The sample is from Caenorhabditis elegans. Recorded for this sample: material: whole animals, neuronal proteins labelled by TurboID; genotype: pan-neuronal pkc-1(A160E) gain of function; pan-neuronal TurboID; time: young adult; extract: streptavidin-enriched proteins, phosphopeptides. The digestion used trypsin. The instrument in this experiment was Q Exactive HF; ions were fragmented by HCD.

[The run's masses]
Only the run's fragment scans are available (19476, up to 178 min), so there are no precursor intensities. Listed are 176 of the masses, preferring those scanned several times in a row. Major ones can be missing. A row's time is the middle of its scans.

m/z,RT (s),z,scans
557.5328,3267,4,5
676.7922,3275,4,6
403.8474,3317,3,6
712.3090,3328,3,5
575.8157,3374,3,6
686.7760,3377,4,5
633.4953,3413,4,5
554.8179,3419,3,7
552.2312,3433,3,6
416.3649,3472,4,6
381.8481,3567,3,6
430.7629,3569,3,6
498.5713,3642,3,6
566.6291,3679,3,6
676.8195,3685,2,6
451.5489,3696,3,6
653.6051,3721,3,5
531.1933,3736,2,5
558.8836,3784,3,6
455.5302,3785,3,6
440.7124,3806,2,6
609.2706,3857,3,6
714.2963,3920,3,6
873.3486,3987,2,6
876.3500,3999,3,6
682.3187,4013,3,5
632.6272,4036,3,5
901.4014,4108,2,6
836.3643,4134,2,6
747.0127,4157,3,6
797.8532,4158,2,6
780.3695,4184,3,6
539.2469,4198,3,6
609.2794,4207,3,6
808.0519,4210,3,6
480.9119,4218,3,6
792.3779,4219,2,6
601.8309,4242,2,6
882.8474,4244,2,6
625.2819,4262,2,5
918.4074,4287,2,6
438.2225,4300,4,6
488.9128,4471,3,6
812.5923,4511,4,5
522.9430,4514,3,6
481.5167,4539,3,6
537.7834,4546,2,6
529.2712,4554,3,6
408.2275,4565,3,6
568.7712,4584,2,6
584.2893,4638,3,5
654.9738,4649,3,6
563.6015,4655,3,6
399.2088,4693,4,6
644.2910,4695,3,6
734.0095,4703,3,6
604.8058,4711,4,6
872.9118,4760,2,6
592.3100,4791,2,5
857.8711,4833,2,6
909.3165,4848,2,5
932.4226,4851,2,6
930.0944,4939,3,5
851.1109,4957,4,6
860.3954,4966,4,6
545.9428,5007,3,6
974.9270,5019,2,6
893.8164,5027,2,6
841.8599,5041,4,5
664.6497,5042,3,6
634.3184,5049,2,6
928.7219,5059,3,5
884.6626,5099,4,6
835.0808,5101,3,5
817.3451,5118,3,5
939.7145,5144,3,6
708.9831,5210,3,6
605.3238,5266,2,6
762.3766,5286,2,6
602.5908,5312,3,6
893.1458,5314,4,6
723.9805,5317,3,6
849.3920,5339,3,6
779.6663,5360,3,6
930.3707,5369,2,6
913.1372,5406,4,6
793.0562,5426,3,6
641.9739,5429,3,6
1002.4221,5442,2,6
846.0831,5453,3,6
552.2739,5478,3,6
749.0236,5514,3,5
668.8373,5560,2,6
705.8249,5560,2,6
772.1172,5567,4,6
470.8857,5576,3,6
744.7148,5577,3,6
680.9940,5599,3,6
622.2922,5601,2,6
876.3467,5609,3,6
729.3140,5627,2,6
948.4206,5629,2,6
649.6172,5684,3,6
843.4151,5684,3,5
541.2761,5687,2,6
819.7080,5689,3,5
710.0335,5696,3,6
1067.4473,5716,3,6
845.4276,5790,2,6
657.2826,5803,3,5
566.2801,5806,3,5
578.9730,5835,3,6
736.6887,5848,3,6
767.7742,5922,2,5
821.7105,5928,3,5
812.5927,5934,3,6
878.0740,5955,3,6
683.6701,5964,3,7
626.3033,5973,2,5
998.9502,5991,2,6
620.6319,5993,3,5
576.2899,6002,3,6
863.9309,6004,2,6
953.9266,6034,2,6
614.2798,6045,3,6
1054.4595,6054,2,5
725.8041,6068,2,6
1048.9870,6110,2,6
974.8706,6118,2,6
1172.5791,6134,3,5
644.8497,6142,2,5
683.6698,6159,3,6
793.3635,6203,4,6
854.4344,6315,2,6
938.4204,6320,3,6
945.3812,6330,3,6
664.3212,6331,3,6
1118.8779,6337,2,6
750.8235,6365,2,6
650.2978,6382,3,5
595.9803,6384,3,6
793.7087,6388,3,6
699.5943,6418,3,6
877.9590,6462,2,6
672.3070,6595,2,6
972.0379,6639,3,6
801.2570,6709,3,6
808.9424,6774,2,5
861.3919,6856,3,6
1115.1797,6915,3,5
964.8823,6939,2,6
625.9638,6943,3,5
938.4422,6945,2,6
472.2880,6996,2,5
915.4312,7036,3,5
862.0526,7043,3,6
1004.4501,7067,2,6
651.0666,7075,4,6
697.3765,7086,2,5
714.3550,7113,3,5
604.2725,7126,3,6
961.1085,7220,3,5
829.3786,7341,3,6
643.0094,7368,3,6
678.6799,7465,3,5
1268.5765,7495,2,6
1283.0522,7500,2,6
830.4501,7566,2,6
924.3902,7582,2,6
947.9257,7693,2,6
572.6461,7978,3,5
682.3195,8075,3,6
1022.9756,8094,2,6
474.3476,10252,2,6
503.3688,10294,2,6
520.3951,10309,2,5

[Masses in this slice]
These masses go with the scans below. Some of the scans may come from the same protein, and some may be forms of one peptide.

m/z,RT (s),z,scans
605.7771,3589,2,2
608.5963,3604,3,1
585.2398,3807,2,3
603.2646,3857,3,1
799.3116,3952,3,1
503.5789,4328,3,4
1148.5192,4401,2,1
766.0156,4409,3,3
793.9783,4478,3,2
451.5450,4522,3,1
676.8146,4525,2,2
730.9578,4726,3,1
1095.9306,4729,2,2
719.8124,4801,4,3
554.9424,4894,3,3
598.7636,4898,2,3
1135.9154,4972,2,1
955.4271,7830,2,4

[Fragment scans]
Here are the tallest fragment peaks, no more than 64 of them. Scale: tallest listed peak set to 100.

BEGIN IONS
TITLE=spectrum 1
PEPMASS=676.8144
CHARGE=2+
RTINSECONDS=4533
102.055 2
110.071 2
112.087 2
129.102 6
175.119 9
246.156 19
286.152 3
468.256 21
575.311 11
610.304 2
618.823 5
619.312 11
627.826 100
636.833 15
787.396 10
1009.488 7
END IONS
Best hit: RELS(ph)PDSLEAR
Confidence in the match: almost certain, 99%
Protein: Rab5 GDP/GTP exchange factor (rabx-5, A0A486WY48)
Peaks accounted for:
102.055  immonium E
112.087  immonium R-17
175.119  y1
246.156  y2
286.152  b2
468.256  b4-98
575.311  y5
627.826  precursor-98^2
787.396  y7
1009.488  b9-98

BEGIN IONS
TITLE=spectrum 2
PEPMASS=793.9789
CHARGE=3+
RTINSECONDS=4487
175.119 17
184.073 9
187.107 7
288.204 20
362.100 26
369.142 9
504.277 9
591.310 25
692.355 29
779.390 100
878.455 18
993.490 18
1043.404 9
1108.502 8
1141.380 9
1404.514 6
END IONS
Best hit: GDTENRS(ph)DGEMDDVSTSSEIR
Confidence in the match: about even, 60%
Not ruled out: GDT(ph)ENRSDGEMDDVSTSSEIR (less likely, 35%)
Same sequence; the site is what is uncertain.
Protein: Cullin-4 (cul-4, Q17392)
Peaks accounted for (best match):
175.119  y1
187.107  VS internal
288.204  y2
362.100  MDD internal
504.277  y4
591.310  y5
692.355  y6
779.390  y7
878.455  y8
993.490  y9
1043.404  b10-98
1108.502  y10
1141.380  b10

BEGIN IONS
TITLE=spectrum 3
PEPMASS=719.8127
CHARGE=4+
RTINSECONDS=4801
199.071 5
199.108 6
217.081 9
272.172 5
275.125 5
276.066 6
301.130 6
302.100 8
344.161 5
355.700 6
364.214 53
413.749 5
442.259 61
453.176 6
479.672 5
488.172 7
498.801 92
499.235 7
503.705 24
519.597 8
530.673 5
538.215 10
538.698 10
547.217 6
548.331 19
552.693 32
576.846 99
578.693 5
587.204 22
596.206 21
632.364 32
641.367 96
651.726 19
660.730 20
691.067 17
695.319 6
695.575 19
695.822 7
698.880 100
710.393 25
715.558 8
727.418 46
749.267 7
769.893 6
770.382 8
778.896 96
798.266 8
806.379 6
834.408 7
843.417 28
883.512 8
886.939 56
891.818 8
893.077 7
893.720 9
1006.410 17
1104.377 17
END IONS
Best hit: TPYHHS(ph)DGESEC(cam)DEGVLGVPTTRPR
Confidence in the match: highly likely, 85%
Not ruled out: T(ph)PYHHSDGESEC(cam)DEGVLGVPTTRPR (less likely, 10%)
Same sequence; the site is what is uncertain.
Protein: Protein phosphatase inhibitor 2 (szy-2, Q9N537)
Peaks accounted for (best match):
199.071  ES-18 internal
199.108  b2
217.081  ES internal
272.172  y2
275.125  HH internal
276.066  C(cam)D internal
301.130  YH internal
302.100  DGE internal
344.161  b3-18
355.700  y6-17^2
364.214  y6^2
413.749  y7^2
442.259  y8^2
488.172  b8^2
498.801  y9^2
499.235  b4
503.705  b9-98^2
519.597  y14^3
547.217  b10-98^2
548.331  y10^2
552.693  b9^2
576.846  y11^2
587.204  b10-18^2
596.206  b10^2
632.364  y12-18^2
641.367  y12^2
651.726  b11-18^2
660.730  b11^2
695.319  precursor-98^4
695.575  precursor-98^4 iso1
695.822  precursor-98^4 iso2
698.880  y13^2
710.393  y6-17
715.558  precursor-17^4
727.418  y6
749.267  b13-98^2
769.893  y14-18^2
770.382  y14-17^2
778.896  y14^2
798.266  b13^2
834.408  y15-18^2
843.417  y15^2
883.512  y8
886.939  y16^2
1006.410  b9-98
1104.377  b9

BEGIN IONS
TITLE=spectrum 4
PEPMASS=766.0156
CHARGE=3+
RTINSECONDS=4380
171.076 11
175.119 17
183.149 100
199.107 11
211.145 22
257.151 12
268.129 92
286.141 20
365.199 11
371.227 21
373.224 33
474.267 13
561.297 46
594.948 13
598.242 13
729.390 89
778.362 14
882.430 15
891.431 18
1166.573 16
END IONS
Best hit: TSPIPEGGTSSPTSTS(ph)PASTPTR
Confidence in the match: about even, 40%
Not ruled out: TSPIPEGGTSS(ph)PTSTSPASTPTR (less likely, 15%); TSPIPEGGTSSPTS(ph)TSPASTPTR (less likely, 10%); TS(ph)PIPEGGTSSPTSTSPASTPTR (less likely, 5%)
Same sequence; the site is what is uncertain.
Protein: Rab5 GDP/GTP exchange factor (rabx-5, A0A486WY48), if the peptide is right
Peaks accounted for (best match):
171.076  b2-18
175.119  y1
183.149  PI-28 internal
199.107  PT internal
211.145  PI internal
268.129  b3-18
286.141  b3
365.199  y7^2
373.224  y3
474.267  y4
561.297  y5
729.390  y7

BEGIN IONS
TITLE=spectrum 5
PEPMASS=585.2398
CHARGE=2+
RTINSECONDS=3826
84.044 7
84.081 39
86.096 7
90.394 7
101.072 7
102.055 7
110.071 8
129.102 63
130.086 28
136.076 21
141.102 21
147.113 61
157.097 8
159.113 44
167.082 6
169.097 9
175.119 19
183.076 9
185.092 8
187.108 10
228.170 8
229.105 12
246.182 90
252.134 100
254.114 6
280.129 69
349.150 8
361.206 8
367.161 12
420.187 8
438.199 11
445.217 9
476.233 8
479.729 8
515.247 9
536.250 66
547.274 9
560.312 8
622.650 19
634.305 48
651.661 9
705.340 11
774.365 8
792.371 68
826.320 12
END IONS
Best hit: (ac)-AS(ph)PSASADDVK
Confidence in the match: almost certain, 99%
Protein: Protein phosphatase inhibitor 2 (szy-2, Q9N537)
Peaks accounted for:
84.081  immonium K-17
129.102  y1-18
130.086  y1-17
147.113  y1
157.097  PS-28 internal
167.082  PS-18 internal
183.076  b2-98
185.092  PS internal
228.170  y2-18
246.182  y2
280.129  b3-98
361.206  y3
367.161  b4-98
438.199  b5-98
445.217  y9^2
476.233  y4
479.729  y10-98^2
536.250  precursor-98^2
547.274  y5
634.305  y6
705.340  y7
774.365  y8-18
792.371  y8
826.320  b9-98

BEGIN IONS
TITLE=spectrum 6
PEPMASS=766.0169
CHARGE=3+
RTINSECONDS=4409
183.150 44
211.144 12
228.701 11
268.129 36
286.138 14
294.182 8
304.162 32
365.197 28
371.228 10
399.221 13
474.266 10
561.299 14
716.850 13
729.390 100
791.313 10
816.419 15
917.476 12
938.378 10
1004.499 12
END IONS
Best hit: TSPIPEGGTSS(ph)PTSTSPASTPTR
Confidence in the match: about even, 60%
Not ruled out: TSPIPEGGTS(ph)SPTSTSPASTPTR (less likely, 15%); TSPIPEGGT(ph)SSPTSTSPASTPTR (less likely, 5%)
Same sequence; the site is what is uncertain.
Protein: Rab5 GDP/GTP exchange factor (rabx-5, A0A486WY48)
Peaks accounted for (best match):
183.150  PI-28 internal
211.144  PI internal
268.129  b3-18
286.138  b3
365.197  y7^2
371.228  a4
399.221  b4
474.266  y4
561.299  y5
729.390  y7
816.419  y8
917.476  y9
1004.499  y10

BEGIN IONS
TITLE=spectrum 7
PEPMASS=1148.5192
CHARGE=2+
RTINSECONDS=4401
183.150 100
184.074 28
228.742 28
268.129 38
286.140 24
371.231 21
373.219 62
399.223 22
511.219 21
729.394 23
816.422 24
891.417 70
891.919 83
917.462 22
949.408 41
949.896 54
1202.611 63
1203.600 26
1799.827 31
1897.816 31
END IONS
Best hit: TSPIPEGGTSS(ph)PTSTSPASTPTR
Confidence in the match: about even, 60%
Not ruled out: TSPIPEGGTS(ph)SPTSTSPASTPTR (less likely, 15%); TSPIPEGGT(ph)SSPTSTSPASTPTR (less likely, 10%)
Same sequence; the site is what is uncertain.
Protein: Rab5 GDP/GTP exchange factor (rabx-5, A0A486WY48)
Peaks accounted for (best match):
268.129  b3-18
286.140  b3
371.231  a4
373.219  y3
399.223  b4
729.394  y7
816.422  y8
917.462  y9
949.408  y19^2
1202.611  y12
1799.827  y19-98
1897.816  y19

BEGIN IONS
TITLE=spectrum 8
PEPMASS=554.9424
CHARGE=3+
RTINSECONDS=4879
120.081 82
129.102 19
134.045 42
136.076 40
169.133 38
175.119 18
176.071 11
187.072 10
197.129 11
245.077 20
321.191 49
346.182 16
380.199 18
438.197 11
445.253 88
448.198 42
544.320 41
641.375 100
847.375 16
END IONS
Best hit: VHRVS(ph)ESFPVVGNR
Confidence in the match: about even, 50%
Not ruled out: VHRVSES(ph)FPVVGNR (less likely, 35%)
Same sequence; the site is what is uncertain.
Protein: Eukaryotic translation initiation factor 2A (eif-2A, Q19052)
Peaks accounted for (best match):
120.081  immonium F
169.133  PV-28 internal
175.119  y1
197.129  PV internal
321.191  y6^2
346.182  y3
438.197  b7^2
445.253  y4
544.320  y5
641.375  y6

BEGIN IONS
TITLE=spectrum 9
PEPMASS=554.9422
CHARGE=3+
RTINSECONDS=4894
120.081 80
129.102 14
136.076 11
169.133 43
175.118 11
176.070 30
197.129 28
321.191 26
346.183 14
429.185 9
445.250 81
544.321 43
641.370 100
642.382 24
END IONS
Best hit: VHRVSES(ph)FPVVGNR
Confidence in the match: about even, 45%
Not ruled out: VHRVS(ph)ESFPVVGNR (about even, 45%)
Same sequence; the site is what is uncertain.
Protein: Eukaryotic translation initiation factor 2A (eif-2A, Q19052)
Peaks accounted for (best match):
120.081  immonium F
169.133  PV-28 internal
175.118  y1
197.129  PV internal
321.191  y6^2
346.183  y3
429.185  b7-18^2
445.250  y4
544.321  y5
641.370  y6

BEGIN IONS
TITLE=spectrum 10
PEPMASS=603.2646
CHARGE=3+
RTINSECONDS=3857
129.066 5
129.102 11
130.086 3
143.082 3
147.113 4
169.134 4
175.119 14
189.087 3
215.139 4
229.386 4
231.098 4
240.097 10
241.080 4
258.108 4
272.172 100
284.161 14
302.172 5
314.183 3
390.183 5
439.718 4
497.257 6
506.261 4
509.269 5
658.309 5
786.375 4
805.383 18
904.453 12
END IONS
Best hit: EQMNRS(ph)PVQEAADPR
Confidence in the match: highly likely, 90%
Protein: Uncharacterized protein ZK688.5 (ZK688.5, P34675)
Peaks accounted for:
143.082  AA internal
175.119  y1
240.097  b2-18
241.080  b2-17
258.108  b2
272.172  y2
658.309  y6
786.375  y7

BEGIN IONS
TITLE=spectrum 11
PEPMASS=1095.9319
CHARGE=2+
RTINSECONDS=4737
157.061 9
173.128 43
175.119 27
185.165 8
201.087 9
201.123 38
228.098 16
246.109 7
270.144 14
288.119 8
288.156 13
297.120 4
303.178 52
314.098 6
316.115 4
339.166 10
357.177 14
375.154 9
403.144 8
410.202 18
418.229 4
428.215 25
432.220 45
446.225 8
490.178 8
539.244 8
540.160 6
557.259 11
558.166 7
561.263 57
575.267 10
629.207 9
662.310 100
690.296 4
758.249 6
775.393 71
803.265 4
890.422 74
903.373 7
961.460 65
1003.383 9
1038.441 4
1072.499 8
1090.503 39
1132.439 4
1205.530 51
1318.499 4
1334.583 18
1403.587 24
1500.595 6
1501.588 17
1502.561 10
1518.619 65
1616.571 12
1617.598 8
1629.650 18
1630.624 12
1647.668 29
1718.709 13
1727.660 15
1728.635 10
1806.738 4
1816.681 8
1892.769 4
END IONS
Best hit: SLSSAEDS(ph)EDEADLTEEQR
Confidence in the match: almost certain, 99%
Protein: Protein phosphatase inhibitor 2 (szy-2, Q9N537)
Peaks accounted for:
173.128  a2
175.119  y1
201.087  AE internal
201.123  b2
228.098  SSA-18 internal
246.109  SSA internal
270.144  b3-18
288.119  SAE internal
288.156  b3
303.178  y2
316.115  AED internal
357.177  b4-18
375.154  SSAE internal
403.144  SAED internal
418.229  a5
428.215  b5-18
432.220  y3
446.225  b5
557.259  b6-18
561.263  y4
575.267  b6
662.310  y5
690.296  b7
775.393  y6
890.422  y7
903.373  y16-98^2
961.460  y8
1003.383  b10-98
1072.499  y9-18
1090.503  y9
1132.439  b11-98
1205.530  y10
1318.499  b13-98
1334.583  y11
1403.587  y12-98
1518.619  y13-98
1647.668  y14-98
1718.709  y15-98
1816.681  y15
1892.769  y17-98

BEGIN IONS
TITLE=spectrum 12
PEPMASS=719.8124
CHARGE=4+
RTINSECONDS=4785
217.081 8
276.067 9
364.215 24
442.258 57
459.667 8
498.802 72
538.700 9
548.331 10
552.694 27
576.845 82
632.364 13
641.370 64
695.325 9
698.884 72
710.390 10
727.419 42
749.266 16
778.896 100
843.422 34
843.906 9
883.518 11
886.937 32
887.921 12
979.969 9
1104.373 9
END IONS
Same precursor as scan 3 and at about the same time. A modification may sit on another residue here, which would move the fragments between the two sites. The peaks in common include scan 3's y9^2, y10^2, y11^2, y12^2, y13^2, y14^2, y15^2 and y16^2.
Best hit: T(ph)PYHHSDGESEC(cam)DEGVLGVPTTRPR
Confidence in the match: more likely than not, 70%
Not ruled out: TPYHHS(ph)DGESEC(cam)DEGVLGVPTTRPR (less likely, 15%)
Same sequence; the site is what is uncertain.
Protein: Protein phosphatase inhibitor 2 (szy-2, Q9N537)
Peaks accounted for (best match):
217.081  ES internal
276.067  C(cam)D internal
364.215  y6^2
442.258  y8^2
459.667  b7^2
498.802  y9^2
548.331  y10^2
552.694  b9^2
576.845  y11^2
632.364  y12-18^2
641.370  y12^2
695.325  precursor-98^4
698.884  y13^2
710.390  y6-17
727.419  y6
749.266  b13-98^2
778.896  y14^2
843.422  y15^2
883.518  y8
886.937  y16^2
979.969  y18^2
1104.373  b9

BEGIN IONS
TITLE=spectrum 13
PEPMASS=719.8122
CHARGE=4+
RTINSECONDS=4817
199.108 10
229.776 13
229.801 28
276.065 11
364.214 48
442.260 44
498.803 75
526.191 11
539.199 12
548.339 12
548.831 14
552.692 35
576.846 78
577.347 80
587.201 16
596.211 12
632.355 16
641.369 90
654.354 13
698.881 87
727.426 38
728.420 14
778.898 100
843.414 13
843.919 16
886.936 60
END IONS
Best hit: TPYHHS(ph)DGESEC(cam)DEGVLGVPTTRPR
Confidence in the match: about even, 45%
Not ruled out: T(ph)PYHHSDGESEC(cam)DEGVLGVPTTRPR (less likely, 35%); TPY(ph)HHSDGESEC(cam)DEGVLGVPTTRPR (less likely, 10%)
Same sequence; the site is what is uncertain.
Protein: Protein phosphatase inhibitor 2 (szy-2, Q9N537)
Peaks accounted for (best match):
199.108  b2
276.065  C(cam)D internal
364.214  y6^2
442.260  y8^2
498.803  y9^2
548.339  y10^2
552.692  b9^2
576.846  y11^2
577.347  y11^2 iso1
587.201  b10-18^2
596.211  b10^2
632.355  y12-18^2
641.369  y12^2
698.881  y13^2
727.426  y6
778.898  y14^2
843.414  y15^2
843.919  y15^2 iso1
886.936  y16^2

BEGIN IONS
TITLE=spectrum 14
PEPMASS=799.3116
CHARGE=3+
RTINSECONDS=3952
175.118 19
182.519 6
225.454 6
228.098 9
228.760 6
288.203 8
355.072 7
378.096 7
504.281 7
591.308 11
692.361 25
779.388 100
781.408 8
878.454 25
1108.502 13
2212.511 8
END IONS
Best hit: GDTENRS(ph)DGEM(ox)DDVSTSSEIR
Confidence in the match: about even, 55%
Not ruled out: GDT(ph)ENRSDGEM(ox)DDVSTSSEIR (less likely, 35%)
Same sequence; the site is what is uncertain.
Protein: Cullin-4 (cul-4, Q17392)
Peaks accounted for (best match):
175.118  y1
288.203  y2
378.096  M(ox)DD internal
504.281  y4
591.308  y5
692.361  y6
779.388  y7
878.454  y8
1108.502  y10

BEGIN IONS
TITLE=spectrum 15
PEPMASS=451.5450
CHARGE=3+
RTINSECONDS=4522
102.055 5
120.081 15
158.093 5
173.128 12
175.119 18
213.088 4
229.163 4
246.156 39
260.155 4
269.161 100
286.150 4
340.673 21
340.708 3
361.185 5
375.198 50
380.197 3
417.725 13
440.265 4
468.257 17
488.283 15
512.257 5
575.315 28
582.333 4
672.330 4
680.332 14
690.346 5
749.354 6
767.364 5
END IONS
Same neutral mass as scan 1, in a different charge state and at about the same time. Shared peaks include scan 1's b2, y1, y2 and y5.
Best hit: RELS(ph)PDSLEAR
Confidence in the match: almost certain, 99%
Protein: Rab5 GDP/GTP exchange factor (rabx-5, A0A486WY48)
Peaks accounted for:
102.055  immonium E
158.093  y1-17
175.119  y1
213.088  PD internal
246.156  y2
286.150  b2
340.673  b6-98^2
375.198  y3
468.257  b4-98
488.283  y4
575.315  y5
672.330  y6-18
680.332  b6-98
690.346  y6
767.364  b7-98

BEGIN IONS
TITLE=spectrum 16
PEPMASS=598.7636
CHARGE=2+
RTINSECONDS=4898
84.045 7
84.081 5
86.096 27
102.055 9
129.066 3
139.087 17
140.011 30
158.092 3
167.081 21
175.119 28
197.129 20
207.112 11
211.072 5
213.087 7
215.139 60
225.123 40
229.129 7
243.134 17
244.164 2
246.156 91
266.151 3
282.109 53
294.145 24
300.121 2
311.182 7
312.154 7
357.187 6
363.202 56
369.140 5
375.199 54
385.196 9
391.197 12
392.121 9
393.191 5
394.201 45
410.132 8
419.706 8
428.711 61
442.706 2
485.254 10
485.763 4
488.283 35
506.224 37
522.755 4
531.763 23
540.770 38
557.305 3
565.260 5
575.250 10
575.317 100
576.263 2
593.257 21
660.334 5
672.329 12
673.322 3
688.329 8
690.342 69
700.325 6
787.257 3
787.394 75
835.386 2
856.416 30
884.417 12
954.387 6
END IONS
Compared with scan 15, the neutral mass is about 156.10 Da lighter. Shared peaks include scan 15's y1, y2, y3, y4, y5 and y6.
Best hit: ELS(ph)PDSLEAR
Confidence in the match: almost certain, 99%
Protein: Rab5 GDP/GTP exchange factor (rabx-5, A0A486WY48)
Peaks accounted for:
84.045  immonium E-18
86.096  immonium L/I
102.055  a1
158.092  y1-17
175.119  y1
213.087  PD internal
215.139  a2
225.123  b2-18
229.129  y2-17
243.134  b2
246.156  y2
282.109  PDS-18 internal
300.121  PDS internal
312.154  b3-98
357.187  y3-18
375.199  y3
385.196  y7-18^2
392.121  b3-18
394.201  y7^2
410.132  b3
428.711  y8-98^2
485.254  y9-98^2
488.283  y4
557.305  y5-18
575.317  y5
672.329  y6-18
673.322  y6-17
690.342  y6
787.394  y7
856.416  y8-98
954.387  y8

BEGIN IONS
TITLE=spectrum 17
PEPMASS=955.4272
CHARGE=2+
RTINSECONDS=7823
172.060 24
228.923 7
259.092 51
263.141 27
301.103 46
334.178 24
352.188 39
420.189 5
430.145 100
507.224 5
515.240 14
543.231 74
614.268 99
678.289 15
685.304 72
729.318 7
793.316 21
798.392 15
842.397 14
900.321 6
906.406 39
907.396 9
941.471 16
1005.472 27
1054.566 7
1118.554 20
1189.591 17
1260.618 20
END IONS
Best hit: no reliable match

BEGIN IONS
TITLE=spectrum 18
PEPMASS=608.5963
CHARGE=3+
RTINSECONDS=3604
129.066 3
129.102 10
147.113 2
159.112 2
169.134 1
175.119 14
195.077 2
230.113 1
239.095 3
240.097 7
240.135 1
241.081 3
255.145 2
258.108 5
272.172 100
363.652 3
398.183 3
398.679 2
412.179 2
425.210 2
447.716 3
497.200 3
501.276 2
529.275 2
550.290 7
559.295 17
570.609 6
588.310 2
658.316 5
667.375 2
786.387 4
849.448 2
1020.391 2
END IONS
Compared with scan 10, this peptide measures about 16.00 Da heavier. Recurring here: scan 10's b2, y1, y2, y6 and y7.
Best hit: EQM(ox)NRS(ph)PVQEAADPR
Confidence in the match: highly likely, 90%
Protein: Uncharacterized protein ZK688.5 (ZK688.5, P34675)
Peaks accounted for:
175.119  y1
230.113  a2
240.097  b2-18
241.081  b2-17
255.145  y2-17
258.108  b2
272.172  y2
529.275  y5
658.316  y6
786.387  y7
1020.391  b8-18

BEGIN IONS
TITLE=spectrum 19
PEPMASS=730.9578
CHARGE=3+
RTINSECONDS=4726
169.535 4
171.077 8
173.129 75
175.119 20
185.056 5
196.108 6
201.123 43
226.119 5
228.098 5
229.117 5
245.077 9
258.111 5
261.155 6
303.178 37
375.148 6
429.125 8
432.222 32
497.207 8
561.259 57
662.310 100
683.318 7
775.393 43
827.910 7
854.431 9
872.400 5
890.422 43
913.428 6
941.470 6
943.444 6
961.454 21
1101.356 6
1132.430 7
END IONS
Best hit: SLSS(ph)AEDSEDEADLTEEQR
Confidence in the match: less likely, 35%
Not ruled out: SLS(ph)SAEDSEDEADLTEEQR (less likely, 30%); SLSSAEDS(ph)EDEADLTEEQR (less likely, 30%)
Same sequence; the site is what is uncertain.
Protein: Protein phosphatase inhibitor 2 (szy-2, Q9N537)
Peaks accounted for (best match):
173.129  a2
175.119  y1
201.123  b2
229.117  DL internal
245.077  ED internal
258.111  EQ internal
303.178  y2
432.222  y3
561.259  y4
662.310  y5
775.393  y6
890.422  y7
943.444  y8-18
961.454  y8
1101.356  b10
1132.430  b11-98

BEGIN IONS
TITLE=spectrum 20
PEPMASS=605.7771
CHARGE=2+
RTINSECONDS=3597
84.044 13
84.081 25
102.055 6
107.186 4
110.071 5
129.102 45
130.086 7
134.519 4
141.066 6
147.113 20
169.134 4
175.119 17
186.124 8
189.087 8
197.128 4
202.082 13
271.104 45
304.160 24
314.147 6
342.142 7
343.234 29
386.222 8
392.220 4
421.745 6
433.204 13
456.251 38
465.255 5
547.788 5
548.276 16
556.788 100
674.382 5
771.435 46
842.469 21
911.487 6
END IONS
Best hit: SNS(ph)APKIEER
Confidence in the match: almost certain, 98%
Protein: Innexin-10 (inx-10, Q22549)
Peaks accounted for:
84.044  immonium E-18
84.081  immonium K-17
102.055  immonium E
175.119  y1
202.082  b2
271.104  b3-98
304.160  y2
342.142  b4-98
386.222  y6^2
433.204  y3
456.251  y8-98^2
556.788  precursor-98^2
674.382  y5
771.435  y6
842.469  y7
911.487  y8-98

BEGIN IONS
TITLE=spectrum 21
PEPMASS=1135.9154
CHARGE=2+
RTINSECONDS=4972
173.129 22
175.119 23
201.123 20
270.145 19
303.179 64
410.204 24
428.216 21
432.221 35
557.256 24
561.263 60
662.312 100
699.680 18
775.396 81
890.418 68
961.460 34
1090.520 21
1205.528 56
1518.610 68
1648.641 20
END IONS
Relative to scan 11, this peptide measures about 79.97 Da heavier. Shared peaks include that scan's y2, y3, y4, y5, y6, y7, y8 and y10.
Best hit: SLS(ph)SAEDS(ph)EDEADLTEEQR
Confidence in the match: more likely than not, 70%
Not ruled out: SLSS(ph)AEDS(ph)EDEADLTEEQR (less likely, 30%)
Same sequence; the site is what is uncertain.
Protein: Protein phosphatase inhibitor 2 (szy-2, Q9N537)
Peaks accounted for (best match):
173.129  a2
175.119  y1
201.123  b2
270.145  b3-98
303.179  y2
428.216  b5-98
432.221  y3
557.256  b6-98
561.263  y4
662.312  y5
775.396  y6
890.418  y7
961.460  y8
1205.528  y10
1518.610  y13-98

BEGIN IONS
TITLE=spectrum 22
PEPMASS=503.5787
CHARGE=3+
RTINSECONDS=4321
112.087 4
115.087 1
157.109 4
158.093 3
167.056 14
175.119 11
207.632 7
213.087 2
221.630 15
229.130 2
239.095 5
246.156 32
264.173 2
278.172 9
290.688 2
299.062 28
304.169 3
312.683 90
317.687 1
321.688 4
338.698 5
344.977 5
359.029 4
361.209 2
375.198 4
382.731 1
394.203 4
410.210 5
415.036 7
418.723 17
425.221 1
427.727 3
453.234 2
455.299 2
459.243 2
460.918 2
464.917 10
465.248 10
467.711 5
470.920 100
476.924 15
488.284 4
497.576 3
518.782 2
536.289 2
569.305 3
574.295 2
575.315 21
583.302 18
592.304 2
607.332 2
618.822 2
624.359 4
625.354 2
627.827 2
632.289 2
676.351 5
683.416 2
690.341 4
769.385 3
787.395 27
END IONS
Against scan 1, this peptide measures about 156.10 Da heavier. Shared peaks include scan 1's y1, y2, y5 and y7.
Best hit: RRELS(ph)PDSLEAR
Confidence in the match: almost certain, 99%
Protein: Rab5 GDP/GTP exchange factor (rabx-5, A0A486WY48)
Peaks accounted for:
112.087  immonium R-17
157.109  b2^2
158.093  y1-17
175.119  y1
213.087  PD internal
221.630  b3^2
229.130  y2-17
246.156  y2
278.172  b4^2
312.683  b5-98^2
361.209  b6-98^2
375.198  y3
394.203  y7^2
418.723  b7-98^2
425.221  b3-17
467.711  b7^2
470.920  precursor-98^3
488.284  y4
497.576  precursor-18^3
518.782  b9-98^2
575.315  y5
583.302  b10-98^2
618.822  b11-98^2
624.359  b5-98
627.827  y11-98^2
632.289  b10^2
690.341  y6
769.385  y7-18
787.395  y7

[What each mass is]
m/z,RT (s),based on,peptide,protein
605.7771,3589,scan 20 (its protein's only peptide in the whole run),SNS(ph)APKIEER,inx-10 (rests on one peptide)
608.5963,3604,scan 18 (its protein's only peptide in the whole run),EQM(ox)NRS(ph)PVQEAADPR,ZK688.5 (rests on one peptide)
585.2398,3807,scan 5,(ac)-AS(ph)PSASADDVK,szy-2
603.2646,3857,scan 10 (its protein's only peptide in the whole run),EQMNRS(ph)PVQEAADPR,ZK688.5 (rests on one peptide)
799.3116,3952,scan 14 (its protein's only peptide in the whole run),GDTENRS(ph)DGEM(ox)DDVSTSSEIR (site uncertain),cul-4 (rests on one peptide)
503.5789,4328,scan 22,RRELS(ph)PDSLEAR,rabx-5
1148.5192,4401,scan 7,TSPIPEGGTSS(ph)PTSTSPASTPTR (site uncertain),rabx-5
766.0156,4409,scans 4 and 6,TSPIPEGGTSS(ph)PTSTSPASTPTR (site uncertain),rabx-5
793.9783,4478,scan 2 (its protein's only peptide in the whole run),GDTENRS(ph)DGEMDDVSTSSEIR (site uncertain),cul-4 (rests on one peptide)
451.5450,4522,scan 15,RELS(ph)PDSLEAR,rabx-5
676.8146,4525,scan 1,RELS(ph)PDSLEAR,rabx-5
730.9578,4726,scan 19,SLSS(ph)AEDSEDEADLTEEQR (site uncertain),szy-2
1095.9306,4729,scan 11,SLSSAEDS(ph)EDEADLTEEQR,szy-2
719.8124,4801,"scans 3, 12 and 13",TPYHHS(ph)DGESEC(cam)DEGVLGVPTTRPR (site uncertain),szy-2
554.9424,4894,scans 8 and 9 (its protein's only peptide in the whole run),VHRVS(ph)ESFPVVGNR (site uncertain),eif-2A (rests on one peptide)
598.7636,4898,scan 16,ELS(ph)PDSLEAR,rabx-5
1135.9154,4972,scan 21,SLS(ph)SAEDS(ph)EDEADLTEEQR (site uncertain),szy-2
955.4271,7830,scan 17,unknown,-

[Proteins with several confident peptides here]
- Scans 1, 6, 7, 15, 16 and 22: 4 peptides of Rab5 GDP/GTP exchange factor (rabx-5, A0A486WY48). These scans cover residues 89-111 and 115-126 of its 520 residues. Scan 4 may belong here too.
- Scans 3, 5, 11, 12, 13, 19 and 21: 3 peptides of Protein phosphatase inhibitor 2 (szy-2, Q9N537). These scans cover residues 2-12, 80-104 and 129-147 of its 193 residues.